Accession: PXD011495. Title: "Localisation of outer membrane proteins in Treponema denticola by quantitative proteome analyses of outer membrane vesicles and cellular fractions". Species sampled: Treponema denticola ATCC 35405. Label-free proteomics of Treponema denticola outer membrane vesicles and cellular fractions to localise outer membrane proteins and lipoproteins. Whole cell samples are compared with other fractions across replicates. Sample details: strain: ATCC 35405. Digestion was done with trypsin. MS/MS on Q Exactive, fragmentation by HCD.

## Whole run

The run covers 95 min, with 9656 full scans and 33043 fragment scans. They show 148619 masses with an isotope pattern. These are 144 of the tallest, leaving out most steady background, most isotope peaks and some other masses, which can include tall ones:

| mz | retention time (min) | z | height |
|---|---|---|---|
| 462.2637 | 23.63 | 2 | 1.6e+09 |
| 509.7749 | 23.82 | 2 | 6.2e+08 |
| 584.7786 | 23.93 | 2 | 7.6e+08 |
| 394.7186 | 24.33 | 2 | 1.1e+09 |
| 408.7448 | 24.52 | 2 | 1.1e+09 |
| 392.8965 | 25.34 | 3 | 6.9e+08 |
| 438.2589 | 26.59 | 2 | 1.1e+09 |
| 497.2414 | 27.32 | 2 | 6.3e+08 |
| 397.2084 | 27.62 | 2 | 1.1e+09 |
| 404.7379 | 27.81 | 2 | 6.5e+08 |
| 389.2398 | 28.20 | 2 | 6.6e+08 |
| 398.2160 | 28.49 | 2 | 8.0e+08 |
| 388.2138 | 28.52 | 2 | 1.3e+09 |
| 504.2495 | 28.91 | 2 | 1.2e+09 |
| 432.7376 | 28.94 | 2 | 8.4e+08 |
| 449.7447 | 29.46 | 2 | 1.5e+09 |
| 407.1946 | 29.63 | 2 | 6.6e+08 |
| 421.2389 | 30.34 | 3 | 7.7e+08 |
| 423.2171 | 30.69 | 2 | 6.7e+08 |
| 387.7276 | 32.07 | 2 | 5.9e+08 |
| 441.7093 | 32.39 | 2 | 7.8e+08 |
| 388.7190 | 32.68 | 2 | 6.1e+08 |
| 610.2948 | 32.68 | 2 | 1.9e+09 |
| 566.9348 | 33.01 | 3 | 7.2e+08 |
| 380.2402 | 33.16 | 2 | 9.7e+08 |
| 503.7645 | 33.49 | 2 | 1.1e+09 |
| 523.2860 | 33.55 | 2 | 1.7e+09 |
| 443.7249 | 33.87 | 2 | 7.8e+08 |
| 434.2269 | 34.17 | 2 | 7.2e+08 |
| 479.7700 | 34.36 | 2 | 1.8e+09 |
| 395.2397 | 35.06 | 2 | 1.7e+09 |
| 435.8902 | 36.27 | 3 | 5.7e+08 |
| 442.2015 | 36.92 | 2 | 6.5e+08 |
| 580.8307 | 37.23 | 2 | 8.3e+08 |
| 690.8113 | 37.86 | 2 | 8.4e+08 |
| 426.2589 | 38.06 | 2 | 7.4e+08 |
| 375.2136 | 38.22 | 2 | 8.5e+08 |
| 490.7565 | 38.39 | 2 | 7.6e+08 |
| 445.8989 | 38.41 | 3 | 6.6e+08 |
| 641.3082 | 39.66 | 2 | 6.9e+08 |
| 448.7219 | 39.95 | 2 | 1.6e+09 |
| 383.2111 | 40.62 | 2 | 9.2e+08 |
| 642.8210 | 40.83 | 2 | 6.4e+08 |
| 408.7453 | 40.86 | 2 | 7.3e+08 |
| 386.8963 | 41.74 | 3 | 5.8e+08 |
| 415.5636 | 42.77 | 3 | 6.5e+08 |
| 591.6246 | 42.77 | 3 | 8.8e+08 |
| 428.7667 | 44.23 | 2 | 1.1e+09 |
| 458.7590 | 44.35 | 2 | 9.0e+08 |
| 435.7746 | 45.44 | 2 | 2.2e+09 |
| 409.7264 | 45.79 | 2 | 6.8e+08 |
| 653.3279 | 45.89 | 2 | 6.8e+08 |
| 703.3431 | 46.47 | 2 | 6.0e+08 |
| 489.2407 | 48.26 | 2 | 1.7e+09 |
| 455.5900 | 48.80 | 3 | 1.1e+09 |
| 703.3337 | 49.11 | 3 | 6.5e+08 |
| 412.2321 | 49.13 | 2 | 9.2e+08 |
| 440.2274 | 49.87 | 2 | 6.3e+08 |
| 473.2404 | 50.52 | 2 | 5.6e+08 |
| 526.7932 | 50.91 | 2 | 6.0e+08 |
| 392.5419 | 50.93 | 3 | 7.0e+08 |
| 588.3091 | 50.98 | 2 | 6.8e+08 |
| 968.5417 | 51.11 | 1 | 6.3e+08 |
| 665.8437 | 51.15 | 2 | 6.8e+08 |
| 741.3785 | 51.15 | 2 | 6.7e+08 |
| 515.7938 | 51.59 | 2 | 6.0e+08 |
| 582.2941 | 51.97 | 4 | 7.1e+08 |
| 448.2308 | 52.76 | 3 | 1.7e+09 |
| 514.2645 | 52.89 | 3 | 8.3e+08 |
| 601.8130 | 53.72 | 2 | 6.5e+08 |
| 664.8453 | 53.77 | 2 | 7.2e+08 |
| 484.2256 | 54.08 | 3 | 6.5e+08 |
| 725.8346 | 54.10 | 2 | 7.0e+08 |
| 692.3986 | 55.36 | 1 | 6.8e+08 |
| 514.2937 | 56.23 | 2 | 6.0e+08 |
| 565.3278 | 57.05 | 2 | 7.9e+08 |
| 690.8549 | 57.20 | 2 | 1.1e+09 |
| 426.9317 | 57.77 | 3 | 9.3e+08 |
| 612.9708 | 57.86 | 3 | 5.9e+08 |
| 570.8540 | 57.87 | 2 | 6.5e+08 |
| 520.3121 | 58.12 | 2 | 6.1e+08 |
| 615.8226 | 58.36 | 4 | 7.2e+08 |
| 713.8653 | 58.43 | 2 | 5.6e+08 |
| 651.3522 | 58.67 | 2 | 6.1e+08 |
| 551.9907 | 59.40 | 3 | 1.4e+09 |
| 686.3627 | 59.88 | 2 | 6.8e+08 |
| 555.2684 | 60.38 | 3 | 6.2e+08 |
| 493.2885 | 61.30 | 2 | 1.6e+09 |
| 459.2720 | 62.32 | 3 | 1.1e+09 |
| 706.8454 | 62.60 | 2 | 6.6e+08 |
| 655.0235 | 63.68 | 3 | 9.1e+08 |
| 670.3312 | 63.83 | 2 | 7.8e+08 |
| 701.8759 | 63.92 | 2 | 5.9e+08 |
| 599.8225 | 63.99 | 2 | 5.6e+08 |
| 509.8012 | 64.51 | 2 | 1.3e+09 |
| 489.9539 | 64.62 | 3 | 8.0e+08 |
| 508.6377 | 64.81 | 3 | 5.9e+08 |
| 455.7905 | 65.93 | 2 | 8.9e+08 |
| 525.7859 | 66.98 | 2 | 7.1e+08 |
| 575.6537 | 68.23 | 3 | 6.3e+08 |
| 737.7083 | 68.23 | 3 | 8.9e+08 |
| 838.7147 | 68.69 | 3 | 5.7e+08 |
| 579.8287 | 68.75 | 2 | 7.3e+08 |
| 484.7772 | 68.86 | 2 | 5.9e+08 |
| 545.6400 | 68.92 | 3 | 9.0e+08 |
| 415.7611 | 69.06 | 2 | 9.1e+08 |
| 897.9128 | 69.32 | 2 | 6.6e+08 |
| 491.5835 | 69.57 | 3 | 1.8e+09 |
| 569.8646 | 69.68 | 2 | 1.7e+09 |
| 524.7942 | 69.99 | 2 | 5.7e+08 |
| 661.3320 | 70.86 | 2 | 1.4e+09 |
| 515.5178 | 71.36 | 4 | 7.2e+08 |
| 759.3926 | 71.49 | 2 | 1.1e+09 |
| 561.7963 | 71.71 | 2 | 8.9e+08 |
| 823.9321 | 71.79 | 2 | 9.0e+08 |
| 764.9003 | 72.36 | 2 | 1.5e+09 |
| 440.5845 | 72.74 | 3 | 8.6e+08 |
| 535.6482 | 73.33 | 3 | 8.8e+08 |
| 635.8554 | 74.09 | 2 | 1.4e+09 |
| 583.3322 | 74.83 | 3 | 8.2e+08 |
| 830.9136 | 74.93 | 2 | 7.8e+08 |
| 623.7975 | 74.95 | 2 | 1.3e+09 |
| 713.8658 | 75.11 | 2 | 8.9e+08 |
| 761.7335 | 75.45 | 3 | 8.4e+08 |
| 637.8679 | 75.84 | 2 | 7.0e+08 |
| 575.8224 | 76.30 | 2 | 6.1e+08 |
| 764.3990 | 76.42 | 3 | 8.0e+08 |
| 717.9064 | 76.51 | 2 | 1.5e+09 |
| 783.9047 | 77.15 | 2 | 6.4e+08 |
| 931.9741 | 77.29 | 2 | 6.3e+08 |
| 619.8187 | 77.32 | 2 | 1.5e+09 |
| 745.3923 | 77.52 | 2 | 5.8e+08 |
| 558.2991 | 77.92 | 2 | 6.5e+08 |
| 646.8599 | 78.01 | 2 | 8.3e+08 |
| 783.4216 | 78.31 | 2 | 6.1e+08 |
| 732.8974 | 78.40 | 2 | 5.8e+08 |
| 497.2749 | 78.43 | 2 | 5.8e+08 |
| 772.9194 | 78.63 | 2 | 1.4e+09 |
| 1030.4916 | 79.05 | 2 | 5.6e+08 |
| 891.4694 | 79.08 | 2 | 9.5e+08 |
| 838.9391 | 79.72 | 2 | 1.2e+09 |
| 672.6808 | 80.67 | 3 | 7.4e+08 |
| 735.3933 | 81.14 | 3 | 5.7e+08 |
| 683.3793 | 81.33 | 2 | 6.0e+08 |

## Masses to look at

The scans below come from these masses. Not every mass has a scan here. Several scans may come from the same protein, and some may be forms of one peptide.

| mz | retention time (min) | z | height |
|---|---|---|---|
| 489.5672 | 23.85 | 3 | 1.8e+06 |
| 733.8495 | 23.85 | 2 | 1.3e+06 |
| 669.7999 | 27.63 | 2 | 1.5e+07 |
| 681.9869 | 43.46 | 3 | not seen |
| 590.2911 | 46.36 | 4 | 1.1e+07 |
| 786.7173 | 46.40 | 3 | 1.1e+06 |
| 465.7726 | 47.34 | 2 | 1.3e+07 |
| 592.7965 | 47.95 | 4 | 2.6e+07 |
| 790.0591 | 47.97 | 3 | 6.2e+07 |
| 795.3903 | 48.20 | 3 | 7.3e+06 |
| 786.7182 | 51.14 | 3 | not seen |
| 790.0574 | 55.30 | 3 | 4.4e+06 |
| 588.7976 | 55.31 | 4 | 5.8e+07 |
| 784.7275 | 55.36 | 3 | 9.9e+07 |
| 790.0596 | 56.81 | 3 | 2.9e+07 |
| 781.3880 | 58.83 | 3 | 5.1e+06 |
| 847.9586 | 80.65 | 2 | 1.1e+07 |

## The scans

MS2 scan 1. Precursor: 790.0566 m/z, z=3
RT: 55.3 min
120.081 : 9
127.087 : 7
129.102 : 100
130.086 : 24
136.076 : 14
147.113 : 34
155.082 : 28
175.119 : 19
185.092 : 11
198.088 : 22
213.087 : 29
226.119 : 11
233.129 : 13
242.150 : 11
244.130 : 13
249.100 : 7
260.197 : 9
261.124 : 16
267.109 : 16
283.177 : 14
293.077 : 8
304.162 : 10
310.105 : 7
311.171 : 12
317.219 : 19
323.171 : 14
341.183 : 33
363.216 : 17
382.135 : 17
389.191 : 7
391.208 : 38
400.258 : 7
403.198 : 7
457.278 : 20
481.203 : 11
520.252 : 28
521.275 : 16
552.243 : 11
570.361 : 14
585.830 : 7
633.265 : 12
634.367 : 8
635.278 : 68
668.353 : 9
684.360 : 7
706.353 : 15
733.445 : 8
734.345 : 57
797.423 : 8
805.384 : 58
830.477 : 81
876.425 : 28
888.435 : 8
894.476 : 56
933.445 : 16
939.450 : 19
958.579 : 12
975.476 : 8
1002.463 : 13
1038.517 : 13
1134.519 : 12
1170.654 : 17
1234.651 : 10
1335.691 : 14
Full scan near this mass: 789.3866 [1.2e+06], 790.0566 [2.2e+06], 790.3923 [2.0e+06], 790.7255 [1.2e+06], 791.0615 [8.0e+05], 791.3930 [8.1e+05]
Ranked matches:
#1 [Delta:H(2)C(2)]-AGVHEDVAAGSNPDKPYLGM[Oxidation]GLK (0.90)
Ions assigned: a2 = 127.087, y1-H2O = 129.102, y1-NH3 = 130.086, Imm-Y = 136.076, y1 = 147.113, b2 = 155.082, int PD-CO = 185.092, int PD = 213.087, int PY-CO = 233.129, int VAA = 242.150, int DK = 244.130, int HE-H2O = 249.100, y2 = 260.197, int PY = 261.124, int HE = 267.109, y3 = 317.219, int PDK = 341.183, a4 = 363.216, int HED = 382.135, b4 = 391.208, y4-CH4SO = 400.258, b8^2 = 403.198, y5-CH4SO = 457.278, int VHED = 481.203, b5 = 520.252, y5 = 521.275, y6-CH4SO = 570.361, b6 = 635.278, a7 = 706.353, b7 = 734.345, y7 = 797.423, b8 = 805.384, y8-CH4SO = 830.477, b9 = 876.425, y8 = 894.476, b10 = 933.445, y9-CH4SO = 958.579, b11-H2O = 1002.463, b12 = 1134.519, y11-CH4SO = 1170.654, y11 = 1234.651

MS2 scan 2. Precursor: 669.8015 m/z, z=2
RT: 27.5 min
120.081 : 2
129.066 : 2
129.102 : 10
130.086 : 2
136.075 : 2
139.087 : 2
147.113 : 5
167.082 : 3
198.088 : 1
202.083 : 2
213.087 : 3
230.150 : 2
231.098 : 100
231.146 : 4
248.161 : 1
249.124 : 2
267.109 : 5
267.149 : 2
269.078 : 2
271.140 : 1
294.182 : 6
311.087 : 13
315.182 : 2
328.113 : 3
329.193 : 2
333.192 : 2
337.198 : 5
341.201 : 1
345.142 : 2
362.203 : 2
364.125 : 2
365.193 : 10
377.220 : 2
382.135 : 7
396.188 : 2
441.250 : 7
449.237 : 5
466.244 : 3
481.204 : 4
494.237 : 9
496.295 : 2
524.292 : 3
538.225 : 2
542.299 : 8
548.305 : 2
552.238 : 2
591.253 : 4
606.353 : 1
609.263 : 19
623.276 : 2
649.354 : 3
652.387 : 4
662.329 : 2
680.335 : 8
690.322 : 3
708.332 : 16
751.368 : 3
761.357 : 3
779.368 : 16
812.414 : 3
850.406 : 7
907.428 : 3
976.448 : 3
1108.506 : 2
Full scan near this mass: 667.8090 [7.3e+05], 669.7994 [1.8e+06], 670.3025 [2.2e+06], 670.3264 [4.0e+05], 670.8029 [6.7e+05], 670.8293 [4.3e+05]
Ranked matches:
#1 AGVHEDVAAGSNPD (0.99)
Ions assigned: b2 = 129.066, int SN = 202.083, y2-H2O = 213.087, y2 = 231.098, int HE = 267.109, y3-NH3 = 328.113, a4 = 337.198, y3 = 345.142, int HED-H2O = 364.125, b4 = 365.193, int HED = 382.135, a5 = 466.244, int VHED = 481.204, b5 = 494.237, b6-H2O = 591.253, b6 = 609.263, a7 = 680.335, b7-H2O = 690.322, b7 = 708.332, b8-H2O = 761.357, b8 = 779.368, b9 = 850.406, b10 = 907.428, b11-H2O = 976.448, b12 = 1108.506

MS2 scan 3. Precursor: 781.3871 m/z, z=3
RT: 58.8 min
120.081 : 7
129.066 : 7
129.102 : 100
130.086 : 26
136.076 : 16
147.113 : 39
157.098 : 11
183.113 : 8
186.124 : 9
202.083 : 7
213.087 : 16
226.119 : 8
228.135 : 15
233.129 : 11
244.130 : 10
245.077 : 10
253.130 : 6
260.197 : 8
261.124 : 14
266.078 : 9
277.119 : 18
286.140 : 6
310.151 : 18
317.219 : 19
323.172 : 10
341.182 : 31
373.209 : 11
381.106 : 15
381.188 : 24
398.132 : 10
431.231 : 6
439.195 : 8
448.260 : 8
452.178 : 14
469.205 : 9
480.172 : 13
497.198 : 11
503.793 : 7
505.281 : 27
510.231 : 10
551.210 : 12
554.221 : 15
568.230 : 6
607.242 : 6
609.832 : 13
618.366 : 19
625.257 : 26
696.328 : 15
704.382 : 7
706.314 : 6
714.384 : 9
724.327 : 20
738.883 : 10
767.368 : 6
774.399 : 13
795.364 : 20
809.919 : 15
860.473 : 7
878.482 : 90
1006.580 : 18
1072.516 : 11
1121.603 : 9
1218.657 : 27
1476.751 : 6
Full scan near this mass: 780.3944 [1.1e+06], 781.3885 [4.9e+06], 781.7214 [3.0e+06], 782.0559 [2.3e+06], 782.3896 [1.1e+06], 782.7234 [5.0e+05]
Compared with scan 1, the neutral mass is about 26.01 Da lighter. Recurring here: scan 1's y1, y2 and y3.
Ranked matches:
#1 AGVH[Oxidation]EDVAAGSNPDKPYLGMGLK (0.70)
Ions assigned: b2 = 129.066, y1-H2O = 129.102, y1-NH3 = 130.086, Imm-Y = 136.076, y1 = 147.113, int GV = 157.098, int SN = 202.083, int PD = 213.087, b3 = 228.135, int PY-CO = 233.129, int DK = 244.130, int ED = 245.077, int VH[Oxidation] = 253.130, y2 = 260.197, int PY = 261.124, int DVA = 286.140, int GVH[Oxidation] = 310.151, y3 = 317.219, int PDK = 341.182, b4 = 381.188, int H[Oxidation]ED = 398.132, y4-NH3 = 431.231, int GVH[Oxidation]E = 439.195, y4 = 448.260, int VH[Oxidation]ED = 497.198, y9^2 = 503.793, y5 = 505.281, b5 = 510.231, b6-H2O = 607.242, y11^2 = 609.832, y6 = 618.366, b6 = 625.257, a7 = 696.328, b7-H2O = 706.314, int PDKPYL = 714.384, b7 = 724.327, y14^2 = 738.883, a8 = 767.368, y15^2 = 774.399, b8 = 795.364, y16^2 = 809.919, y8 = 878.482, y9 = 1006.580, y10 = 1121.603, y11 = 1218.657, y14 = 1476.751

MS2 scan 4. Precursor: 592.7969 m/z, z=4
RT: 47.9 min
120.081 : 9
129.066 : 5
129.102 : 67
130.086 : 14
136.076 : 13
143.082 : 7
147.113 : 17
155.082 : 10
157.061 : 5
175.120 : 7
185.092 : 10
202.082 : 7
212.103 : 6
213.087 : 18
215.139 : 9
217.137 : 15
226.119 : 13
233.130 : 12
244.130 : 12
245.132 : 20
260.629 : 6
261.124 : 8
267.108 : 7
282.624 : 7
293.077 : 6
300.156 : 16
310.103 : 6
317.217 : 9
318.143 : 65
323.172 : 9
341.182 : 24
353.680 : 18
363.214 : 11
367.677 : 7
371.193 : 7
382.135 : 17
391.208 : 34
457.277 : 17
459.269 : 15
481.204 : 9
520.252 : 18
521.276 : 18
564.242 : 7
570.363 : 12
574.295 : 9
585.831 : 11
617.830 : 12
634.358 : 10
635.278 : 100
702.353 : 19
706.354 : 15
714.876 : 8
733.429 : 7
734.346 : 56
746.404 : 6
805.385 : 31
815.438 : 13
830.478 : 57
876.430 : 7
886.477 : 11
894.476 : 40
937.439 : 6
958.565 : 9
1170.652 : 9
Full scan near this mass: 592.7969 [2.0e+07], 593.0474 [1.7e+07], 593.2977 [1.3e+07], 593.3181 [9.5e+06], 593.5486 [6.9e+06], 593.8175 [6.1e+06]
The same neutral mass as scan 1, at another charge, but 7 min earlier. Shared peaks include scan 1's b6, b7, b8, b9, y1, y3, y5 and y8.
Ranked matches:
#1 [Delta:H(2)C(2)]-AGVHEDVAAGSNPDKPYLGM[Oxidation]GLK (0.85)
Ions assigned: int AG = 129.066, y1-H2O = 129.102, y1-NH3 = 130.086, Imm-Y = 136.076, int AA = 143.082, y1 = 147.113, b2 = 155.082, int PD-CO = 185.092, int SN = 202.082, int NP = 212.103, int PD = 213.087, int PY-CO = 233.130, int DK = 244.130, b5^2 = 260.629, int PY = 261.124, int HE = 267.108, y3 = 317.217, b6^2 = 318.143, int PDK = 341.182, a4 = 363.214, b7^2 = 367.677, int HED = 382.135, b4 = 391.208, y5-CH4SO = 457.277, int VHED = 481.204, b5 = 520.252, y5 = 521.276, y6-CH4SO = 570.363, y11-CH4SO^2 = 585.831, y11^2 = 617.830, y6 = 634.358, b6 = 635.278, a7 = 706.354, y7-CH4SO = 733.429, b7 = 734.346, b8 = 805.385, y8-CH4SO = 830.478, b9 = 876.430, y8 = 894.476, y11-CH4SO = 1170.652

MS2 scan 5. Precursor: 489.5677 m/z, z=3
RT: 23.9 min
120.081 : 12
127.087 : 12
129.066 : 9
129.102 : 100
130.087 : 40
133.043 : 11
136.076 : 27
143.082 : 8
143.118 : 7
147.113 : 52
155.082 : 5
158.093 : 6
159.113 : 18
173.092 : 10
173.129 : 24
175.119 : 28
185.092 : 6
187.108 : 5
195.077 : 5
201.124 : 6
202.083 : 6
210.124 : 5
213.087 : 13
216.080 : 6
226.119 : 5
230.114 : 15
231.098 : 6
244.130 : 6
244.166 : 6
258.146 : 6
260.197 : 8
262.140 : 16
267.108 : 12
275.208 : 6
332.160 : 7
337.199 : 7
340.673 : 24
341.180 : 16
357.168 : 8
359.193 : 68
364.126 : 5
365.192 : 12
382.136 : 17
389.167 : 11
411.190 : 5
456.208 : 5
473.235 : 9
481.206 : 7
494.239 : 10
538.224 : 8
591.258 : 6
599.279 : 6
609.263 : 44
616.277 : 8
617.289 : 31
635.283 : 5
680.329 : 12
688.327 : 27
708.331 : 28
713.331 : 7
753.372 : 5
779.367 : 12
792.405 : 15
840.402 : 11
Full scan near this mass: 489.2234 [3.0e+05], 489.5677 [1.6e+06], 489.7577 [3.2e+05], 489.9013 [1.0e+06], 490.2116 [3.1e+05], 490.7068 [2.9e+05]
Against scan 2, this peptide measures about 128.09 Da heavier. Recurring here: scan 2's b2, b4, b5, b6, b7 and b8. Shifted by that mass: scan 2's y2 to 359.193 (y3 here), y3 to 473.235 (y4 here).
Ranked matches:
#1 AGVHEDVAAGSNPDK (0.99)
Ions assigned: b2 = 129.066, y1-H2O = 129.102, y1-NH3 = 130.087, int AA = 143.082, y1 = 147.113, int PD-CO = 185.092, int SN = 202.083, b3-H2O = 210.124, int PD = 213.087, y2-H2O = 244.130, y2 = 262.140, int HE = 267.108, a4 = 337.199, y3-H2O = 341.180, y3 = 359.193, int HED-H2O = 364.126, b4 = 365.192, int HED = 382.136, y4-NH3 = 456.208, y4 = 473.235, int VHED = 481.206, b5 = 494.239, b6-H2O = 591.258, y6-H2O = 599.279, b6 = 609.263, y6 = 617.289, y7 = 688.327, b7 = 708.331, b8 = 779.367

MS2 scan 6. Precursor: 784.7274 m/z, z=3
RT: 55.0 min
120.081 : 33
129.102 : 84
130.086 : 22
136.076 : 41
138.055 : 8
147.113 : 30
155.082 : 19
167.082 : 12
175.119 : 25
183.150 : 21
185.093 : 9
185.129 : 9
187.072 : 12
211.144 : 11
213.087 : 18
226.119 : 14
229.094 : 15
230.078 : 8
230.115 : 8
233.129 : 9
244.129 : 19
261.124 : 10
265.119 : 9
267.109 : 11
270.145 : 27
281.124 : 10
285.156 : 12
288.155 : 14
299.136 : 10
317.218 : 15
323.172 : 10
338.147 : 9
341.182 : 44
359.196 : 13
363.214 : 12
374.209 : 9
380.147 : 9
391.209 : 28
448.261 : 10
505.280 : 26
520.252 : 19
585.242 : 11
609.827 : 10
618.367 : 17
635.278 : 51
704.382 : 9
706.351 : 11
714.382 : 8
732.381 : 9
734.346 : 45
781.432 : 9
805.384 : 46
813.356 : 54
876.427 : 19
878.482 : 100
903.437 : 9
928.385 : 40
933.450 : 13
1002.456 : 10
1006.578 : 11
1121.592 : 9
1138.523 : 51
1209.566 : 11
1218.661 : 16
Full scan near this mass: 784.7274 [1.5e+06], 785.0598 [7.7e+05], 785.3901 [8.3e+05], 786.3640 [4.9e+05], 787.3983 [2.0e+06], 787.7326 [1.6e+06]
Against scan 1, the neutral mass is about 15.99 Da lighter. Recurring here: that scan's b5, b6, b7, b8, b9, b10, y1 and y3. Shifted by that mass: scan 1's y5 to 505.280, y7 to 781.432, y8 to 878.482, y11 to 1218.661.
Ranked matches:
#1 [Delta:H(2)C(2)]-AGVHEDVAAGSNPDKPYLGMGLK (0.90)
Ions assigned: y1-H2O = 129.102, y1-NH3 = 130.086, Imm-Y = 136.076, y1 = 147.113, b2 = 155.082, int PD-CO = 185.093, int PD = 213.087, int PY-CO = 233.129, int DK = 244.129, int PY = 261.124, int HE = 267.109, int SNP-H2O = 281.124, int SNP = 299.136, y3 = 317.218, int PDK = 341.182, a4 = 363.214, int PYL = 374.209, b4 = 391.209, y4 = 448.261, y5 = 505.280, b5 = 520.252, y11^2 = 609.827, y6 = 618.367, b6 = 635.278, a7 = 706.351, int PDKPYL = 714.382, b7 = 734.346, y7 = 781.432, b8 = 805.384, b9 = 876.427, y8 = 878.482, b10 = 933.450, b11-H2O = 1002.456, y9 = 1006.578, y10 = 1121.592, y11 = 1218.661

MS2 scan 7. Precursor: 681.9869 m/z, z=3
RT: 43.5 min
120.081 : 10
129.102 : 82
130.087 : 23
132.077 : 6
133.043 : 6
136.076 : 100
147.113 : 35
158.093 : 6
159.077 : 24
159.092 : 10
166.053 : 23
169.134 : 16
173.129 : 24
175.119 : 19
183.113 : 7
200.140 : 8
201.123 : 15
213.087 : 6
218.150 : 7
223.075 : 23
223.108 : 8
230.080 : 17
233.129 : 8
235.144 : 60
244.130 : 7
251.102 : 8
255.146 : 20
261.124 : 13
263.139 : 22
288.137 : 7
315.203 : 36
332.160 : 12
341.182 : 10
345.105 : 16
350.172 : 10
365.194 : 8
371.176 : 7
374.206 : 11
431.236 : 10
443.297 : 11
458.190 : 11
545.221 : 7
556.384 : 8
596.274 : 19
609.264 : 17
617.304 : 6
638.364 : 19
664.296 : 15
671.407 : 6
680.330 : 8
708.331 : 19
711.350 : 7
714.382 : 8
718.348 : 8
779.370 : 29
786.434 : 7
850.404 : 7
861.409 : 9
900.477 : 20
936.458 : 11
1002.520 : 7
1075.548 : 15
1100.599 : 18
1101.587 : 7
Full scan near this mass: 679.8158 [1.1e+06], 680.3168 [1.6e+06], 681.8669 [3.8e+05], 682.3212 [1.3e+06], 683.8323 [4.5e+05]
Compared with scan 5, the neutral mass is about 577.26 Da heavier. Recurring here: scan 5's b4, b6, b7 and b8. Moved by the same mass: scan 5's y3 to 936.458 (y8 here).
Ranked matches:
#1 AGVHEDVAAGSNPDKPYLGM[Oxidation] (0.90)
Ions assigned: Imm-Y = 136.076, y2-CH4SO = 159.077, y1 = 166.053, a3 = 200.140, y2 = 223.075, int PDK = 341.182, b4 = 365.194, int PYL = 374.206, y5 = 596.274, b6 = 609.264, b7 = 708.331, int PDKPYL = 714.382, y14^2 = 718.348, b8 = 779.370, b9 = 850.404, y8 = 936.458

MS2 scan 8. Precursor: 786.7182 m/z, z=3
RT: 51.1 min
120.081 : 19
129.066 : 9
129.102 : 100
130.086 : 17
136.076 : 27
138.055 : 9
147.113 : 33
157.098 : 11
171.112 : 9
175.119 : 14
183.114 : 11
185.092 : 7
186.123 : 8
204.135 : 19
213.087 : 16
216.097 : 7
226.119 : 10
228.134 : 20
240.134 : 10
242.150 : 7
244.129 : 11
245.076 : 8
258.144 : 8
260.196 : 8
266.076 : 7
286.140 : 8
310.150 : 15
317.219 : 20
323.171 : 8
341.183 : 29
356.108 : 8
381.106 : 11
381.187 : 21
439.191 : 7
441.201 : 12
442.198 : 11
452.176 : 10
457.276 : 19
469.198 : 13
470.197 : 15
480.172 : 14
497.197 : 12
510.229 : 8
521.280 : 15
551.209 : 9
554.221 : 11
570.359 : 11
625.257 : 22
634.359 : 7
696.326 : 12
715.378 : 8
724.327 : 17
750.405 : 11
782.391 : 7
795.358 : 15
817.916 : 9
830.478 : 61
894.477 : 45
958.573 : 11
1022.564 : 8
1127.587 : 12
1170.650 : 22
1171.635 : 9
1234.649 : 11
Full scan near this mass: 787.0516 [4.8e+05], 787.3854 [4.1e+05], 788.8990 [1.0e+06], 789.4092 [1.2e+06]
Compared with scan 1, this peptide measures about 10.02 Da lighter. Recurring here: that scan's y1, y2, y3, y5, y8 and y11. Shifted by that mass: scan 1's b4 to 381.187, b5 to 510.229, b6 to 625.257, b7 to 724.327, b8 to 795.358.
Ranked matches:
#1 AGVH[Oxidation]EDVAAGSNPDKPYLGM[Oxidation]GLK (0.70)
Ions assigned: b2 = 129.066, y1-H2O = 129.102, y1-NH3 = 130.086, Imm-Y = 136.076, y1 = 147.113, int AGS = 216.097, b3 = 228.134, int VAA = 242.150, y2 = 260.196, int DVA = 286.140, int GVH[Oxidation] = 310.150, y3 = 317.219, int PDK = 341.183, b4 = 381.187, int GVH[Oxidation]E = 439.191, y5-CH4SO = 457.276, int VH[Oxidation]ED = 497.197, b5 = 510.229, y5 = 521.280, y6-CH4SO = 570.359, b6 = 625.257, y6 = 634.359, a7 = 696.326, b7 = 724.327, y15^2 = 782.391, b8 = 795.358, y16^2 = 817.916, y8-CH4SO = 830.478, y8 = 894.477, y9-CH4SO = 958.573, y9 = 1022.564, y11-CH4SO = 1170.650, y11 = 1234.649

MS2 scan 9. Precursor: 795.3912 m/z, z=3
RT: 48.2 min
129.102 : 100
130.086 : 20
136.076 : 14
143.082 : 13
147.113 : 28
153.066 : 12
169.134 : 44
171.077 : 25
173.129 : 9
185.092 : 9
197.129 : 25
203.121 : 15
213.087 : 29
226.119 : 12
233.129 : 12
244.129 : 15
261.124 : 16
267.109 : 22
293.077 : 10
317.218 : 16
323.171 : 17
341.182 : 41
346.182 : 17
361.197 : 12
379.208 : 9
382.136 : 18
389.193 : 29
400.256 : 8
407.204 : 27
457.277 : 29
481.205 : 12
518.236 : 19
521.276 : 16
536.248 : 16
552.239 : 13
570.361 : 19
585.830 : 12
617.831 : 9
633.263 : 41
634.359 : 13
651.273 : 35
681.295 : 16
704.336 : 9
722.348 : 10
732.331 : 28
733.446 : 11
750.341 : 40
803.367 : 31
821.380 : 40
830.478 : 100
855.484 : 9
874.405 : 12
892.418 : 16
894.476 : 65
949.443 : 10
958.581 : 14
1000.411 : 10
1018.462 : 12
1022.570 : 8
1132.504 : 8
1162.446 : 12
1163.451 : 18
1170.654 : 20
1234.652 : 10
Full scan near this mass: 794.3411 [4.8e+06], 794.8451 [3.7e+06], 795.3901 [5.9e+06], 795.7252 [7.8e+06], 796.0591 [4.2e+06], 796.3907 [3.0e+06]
Relative to scan 4, this peptide measures about 15.99 Da heavier. Recurring here: that scan's y1, y3, y5, y6, y8 and y11^2. Shifted by that mass: that scan's b2 to 171.077, b4 to 407.204, b5 to 536.248, b6 to 651.273, b7 to 750.341.
Ranked matches:
#1 [Acetyl]-AGVHEDVAAGSNPDKPYLGM[Oxidation]GLK (0.90)
Ions assigned: y1-H2O = 129.102, y1-NH3 = 130.086, Imm-Y = 136.076, a2 = 143.082, y1 = 147.113, b2-H2O = 153.066, b2 = 171.077, int PD-CO = 185.092, int PD = 213.087, int PY-CO = 233.129, int DK = 244.129, int PY = 261.124, int HE = 267.109, y3 = 317.218, int PDK = 341.182, a4 = 379.208, int HED = 382.136, b4-H2O = 389.193, y4-CH4SO = 400.256, b4 = 407.204, y5-CH4SO = 457.277, int VHED = 481.205, b5-H2O = 518.236, y5 = 521.276, b5 = 536.248, y6-CH4SO = 570.361, y11-CH4SO^2 = 585.830, y11^2 = 617.831, b6-H2O = 633.263, y6 = 634.359, b6 = 651.273, a7 = 722.348, b7-H2O = 732.331, b7 = 750.341, b8-H2O = 803.367, b8 = 821.380, y8-CH4SO = 830.478, b9-H2O = 874.405, b9 = 892.418, y8 = 894.476, b10 = 949.443, b11-H2O = 1018.462, y9 = 1022.570, b12-H2O = 1132.504, y11-CH4SO = 1170.654, y11 = 1234.652

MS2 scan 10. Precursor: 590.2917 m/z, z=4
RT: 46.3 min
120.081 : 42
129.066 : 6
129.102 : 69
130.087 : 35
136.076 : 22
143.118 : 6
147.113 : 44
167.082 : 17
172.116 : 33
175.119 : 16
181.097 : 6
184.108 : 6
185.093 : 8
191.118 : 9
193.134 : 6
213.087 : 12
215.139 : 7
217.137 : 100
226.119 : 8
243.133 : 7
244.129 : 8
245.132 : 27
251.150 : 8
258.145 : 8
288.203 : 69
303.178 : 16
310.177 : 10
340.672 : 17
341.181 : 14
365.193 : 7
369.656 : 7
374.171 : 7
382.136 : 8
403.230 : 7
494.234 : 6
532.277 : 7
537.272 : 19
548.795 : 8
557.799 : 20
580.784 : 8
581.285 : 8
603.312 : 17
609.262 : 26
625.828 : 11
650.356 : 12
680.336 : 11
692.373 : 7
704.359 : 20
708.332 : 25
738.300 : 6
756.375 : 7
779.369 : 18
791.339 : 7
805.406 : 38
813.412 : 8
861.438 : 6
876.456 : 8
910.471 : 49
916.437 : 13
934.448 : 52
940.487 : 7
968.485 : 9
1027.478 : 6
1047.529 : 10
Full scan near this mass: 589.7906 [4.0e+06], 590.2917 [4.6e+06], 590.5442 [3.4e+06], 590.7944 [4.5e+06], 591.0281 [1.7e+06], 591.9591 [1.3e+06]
Relative to scan 5, the neutral mass is about 891.46 Da heavier. The peaks in common include that scan's b2, b4, b5, b6, b7, b8 and y1.
Ranked matches:
#1 AGVHEDVAAGSNPDKPYLGM[Dioxidation]GLK (0.85)
Ions assigned: b2 = 129.066, y1-H2O = 129.102, y1-NH3 = 130.087, Imm-Y = 136.076, y1 = 147.113, int PDK = 341.181, b4 = 365.193, int HED = 382.136, b5 = 494.234, y5 = 537.272, b6 = 609.262, y11^2 = 625.828, y6 = 650.356, a7 = 680.336, b7 = 708.332, b8 = 779.369, y7 = 813.412, y8 = 910.471

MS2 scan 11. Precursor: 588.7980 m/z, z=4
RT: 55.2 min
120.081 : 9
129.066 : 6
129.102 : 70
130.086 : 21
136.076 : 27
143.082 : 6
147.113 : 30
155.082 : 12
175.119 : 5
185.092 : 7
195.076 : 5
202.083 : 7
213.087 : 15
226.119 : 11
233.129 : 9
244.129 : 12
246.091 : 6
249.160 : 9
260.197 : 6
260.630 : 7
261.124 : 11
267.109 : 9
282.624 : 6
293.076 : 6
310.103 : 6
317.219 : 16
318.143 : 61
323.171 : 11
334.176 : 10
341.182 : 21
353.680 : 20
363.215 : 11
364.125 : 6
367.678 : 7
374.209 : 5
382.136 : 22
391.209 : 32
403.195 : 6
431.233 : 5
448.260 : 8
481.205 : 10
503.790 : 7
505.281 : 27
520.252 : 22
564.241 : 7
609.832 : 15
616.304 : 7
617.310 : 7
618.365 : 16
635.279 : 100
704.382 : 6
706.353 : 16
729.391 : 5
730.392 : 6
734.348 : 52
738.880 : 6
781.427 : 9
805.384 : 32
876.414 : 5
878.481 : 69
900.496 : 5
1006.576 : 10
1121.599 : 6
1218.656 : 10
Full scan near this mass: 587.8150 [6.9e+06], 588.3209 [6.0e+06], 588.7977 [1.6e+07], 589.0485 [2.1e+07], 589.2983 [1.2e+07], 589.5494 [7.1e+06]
Same neutral mass as scan 6, at another charge and at about the same time. Recurring here: that scan's y5, y6, y7, y8, y9, y10, y11 and y11^2.
Ranked matches:
#1 [Delta:H(2)C(2)]-AGVHEDVAAGSNPDKPYLGMGLK (0.85)
Ions assigned: int AG = 129.066, y1-H2O = 129.102, y1-NH3 = 130.086, Imm-Y = 136.076, int AA = 143.082, y1 = 147.113, b2 = 155.082, int PD-CO = 185.092, int SN = 202.083, int PD = 213.087, int PY-CO = 233.129, int DK = 244.129, int GMG = 246.091, y2 = 260.197, b5^2 = 260.630, int PY = 261.124, int HE = 267.109, y3 = 317.219, b6^2 = 318.143, int YLG = 334.176, int PDK = 341.182, a4 = 363.215, int HED-H2O = 364.125, b7^2 = 367.678, int PYL = 374.209, int HED = 382.136, b4 = 391.209, b8^2 = 403.195, y4-NH3 = 431.233, y4 = 448.260, int VHED = 481.205, y9^2 = 503.790, y5 = 505.281, b5 = 520.252, y11^2 = 609.832, y6 = 618.365, b6 = 635.279, a7 = 706.353, b7 = 734.348, y14^2 = 738.880, y7 = 781.427, b8 = 805.384, b9 = 876.414, y8 = 878.481, y9 = 1006.576, y10 = 1121.599, y11 = 1218.656

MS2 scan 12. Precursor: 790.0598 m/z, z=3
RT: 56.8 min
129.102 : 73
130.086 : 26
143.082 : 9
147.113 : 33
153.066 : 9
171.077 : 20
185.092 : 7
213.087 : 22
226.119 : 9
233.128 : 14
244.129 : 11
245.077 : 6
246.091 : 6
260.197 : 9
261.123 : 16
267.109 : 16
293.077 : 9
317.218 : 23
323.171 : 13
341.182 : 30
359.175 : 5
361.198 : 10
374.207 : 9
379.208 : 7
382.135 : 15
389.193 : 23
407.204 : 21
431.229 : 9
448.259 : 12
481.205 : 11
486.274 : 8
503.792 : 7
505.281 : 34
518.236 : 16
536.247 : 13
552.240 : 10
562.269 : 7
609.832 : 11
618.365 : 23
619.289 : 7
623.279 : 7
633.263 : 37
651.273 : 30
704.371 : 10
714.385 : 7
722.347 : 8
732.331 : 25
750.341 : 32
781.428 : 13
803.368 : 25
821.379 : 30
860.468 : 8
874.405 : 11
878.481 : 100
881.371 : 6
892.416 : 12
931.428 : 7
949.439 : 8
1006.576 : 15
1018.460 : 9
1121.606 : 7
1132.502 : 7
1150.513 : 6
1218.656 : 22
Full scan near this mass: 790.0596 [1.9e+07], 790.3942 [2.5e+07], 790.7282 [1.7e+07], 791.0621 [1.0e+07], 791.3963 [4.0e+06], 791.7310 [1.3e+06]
Compared with scan 9, this peptide measures about 15.99 Da lighter. The peaks in common include scan 9's b5, b6, b7, b8, b9, b10, y1 and y3. Moved by the same mass: that scan's y5 to 505.281, y6 to 618.365, y8 to 878.481, y9 to 1006.576, y11 to 1218.656.
Ranked matches:
#1 [Acetyl]-AGVHEDVAAGSNPDKPYLGMGLK (0.90)
Ions assigned: y1-H2O = 129.102, y1-NH3 = 130.086, a2 = 143.082, y1 = 147.113, b2-H2O = 153.066, b2 = 171.077, int PD-CO = 185.092, int PD = 213.087, int PY-CO = 233.128, int DK = 244.129, int ED = 245.077, int GMG = 246.091, y2 = 260.197, int PY = 261.123, int HE = 267.109, y3 = 317.218, int PDK = 341.182, int LGMG = 359.175, int PYL = 374.207, a4 = 379.208, int HED = 382.135, b4-H2O = 389.193, b4 = 407.204, y4-NH3 = 431.229, y4 = 448.259, int VHED = 481.205, y9^2 = 503.792, y5 = 505.281, b5-H2O = 518.236, b5 = 536.247, int PYLGM = 562.269, y11^2 = 609.832, y6 = 618.365, int PYLGMG = 619.289, a6 = 623.279, b6-H2O = 633.263, b6 = 651.273, int PDKPYL = 714.385, a7 = 722.347, b7-H2O = 732.331, b7 = 750.341, y7 = 781.428, b8-H2O = 803.368, b8 = 821.379, b9-H2O = 874.405, y8 = 878.481, b9 = 892.416, b10-H2O = 931.428, b10 = 949.439, y9 = 1006.576, b11-H2O = 1018.460, y10 = 1121.606, b12-H2O = 1132.502, b12 = 1150.513, y11 = 1218.656

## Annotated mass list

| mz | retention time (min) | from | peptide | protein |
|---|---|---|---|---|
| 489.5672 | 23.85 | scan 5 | AGVHEDVAAGSNPDK | Major outer sheath protein (F7IWF6) |
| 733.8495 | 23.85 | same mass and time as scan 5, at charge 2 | AGVHEDVAAGSNPDK | Major outer sheath protein (F7IWF6) |
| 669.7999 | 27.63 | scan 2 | AGVHEDVAAGSNPD | Major outer sheath protein (F7IWF6) |
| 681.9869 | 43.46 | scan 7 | AGVHEDVAAGSNPDKPYLGM[Oxidation] | Major outer sheath protein (F7IWF6) |
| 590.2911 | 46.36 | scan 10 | AGVHEDVAAGSNPDKPYLGM[Dioxidation]GLK | Major outer sheath protein (F7IWF6) |
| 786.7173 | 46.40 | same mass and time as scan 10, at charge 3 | AGVHEDVAAGSNPDKPYLGM[Dioxidation]GLK | Major outer sheath protein (F7IWF6) |
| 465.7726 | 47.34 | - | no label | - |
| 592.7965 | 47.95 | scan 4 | [Delta:H(2)C(2)]-AGVHEDVAAGSNPDKPYLGM[Oxidation]GLK | Major outer sheath protein (F7IWF6) |
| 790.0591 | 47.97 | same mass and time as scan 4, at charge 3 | [Delta:H(2)C(2)]-AGVHEDVAAGSNPDKPYLGM[Oxidation]GLK | Major outer sheath protein (F7IWF6) |
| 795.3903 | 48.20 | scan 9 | [Acetyl]-AGVHEDVAAGSNPDKPYLGM[Oxidation]GLK | Major outer sheath protein (F7IWF6) |
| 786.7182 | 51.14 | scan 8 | AGVH[Oxidation]EDVAAGSNPDKPYLGM[Oxidation]GLK (uncertain) | Major outer sheath protein (F7IWF6), if the peptide is right |
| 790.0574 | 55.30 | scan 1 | [Delta:H(2)C(2)]-AGVHEDVAAGSNPDKPYLGM[Oxidation]GLK | Major outer sheath protein (F7IWF6) |
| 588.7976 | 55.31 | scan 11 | [Delta:H(2)C(2)]-AGVHEDVAAGSNPDKPYLGMGLK | Major outer sheath protein (F7IWF6) |
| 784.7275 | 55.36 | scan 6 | [Delta:H(2)C(2)]-AGVHEDVAAGSNPDKPYLGMGLK | Major outer sheath protein (F7IWF6) |
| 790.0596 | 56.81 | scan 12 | [Acetyl]-AGVHEDVAAGSNPDKPYLGMGLK | Major outer sheath protein (F7IWF6) |
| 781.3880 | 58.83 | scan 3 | AGVH[Oxidation]EDVAAGSNPDKPYLGMGLK (uncertain) | Major outer sheath protein (F7IWF6), if the peptide is right |
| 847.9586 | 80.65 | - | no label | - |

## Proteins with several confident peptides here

- Scans 1, 2, 4, 5, 6, 7, 9, 10, 11 and 12: 4 peptides of Major outer sheath protein (TDE_0405, F7IWF6). These scans cover residues 309-331 of its 543 residues. Scans 3 and 8 may belong here too.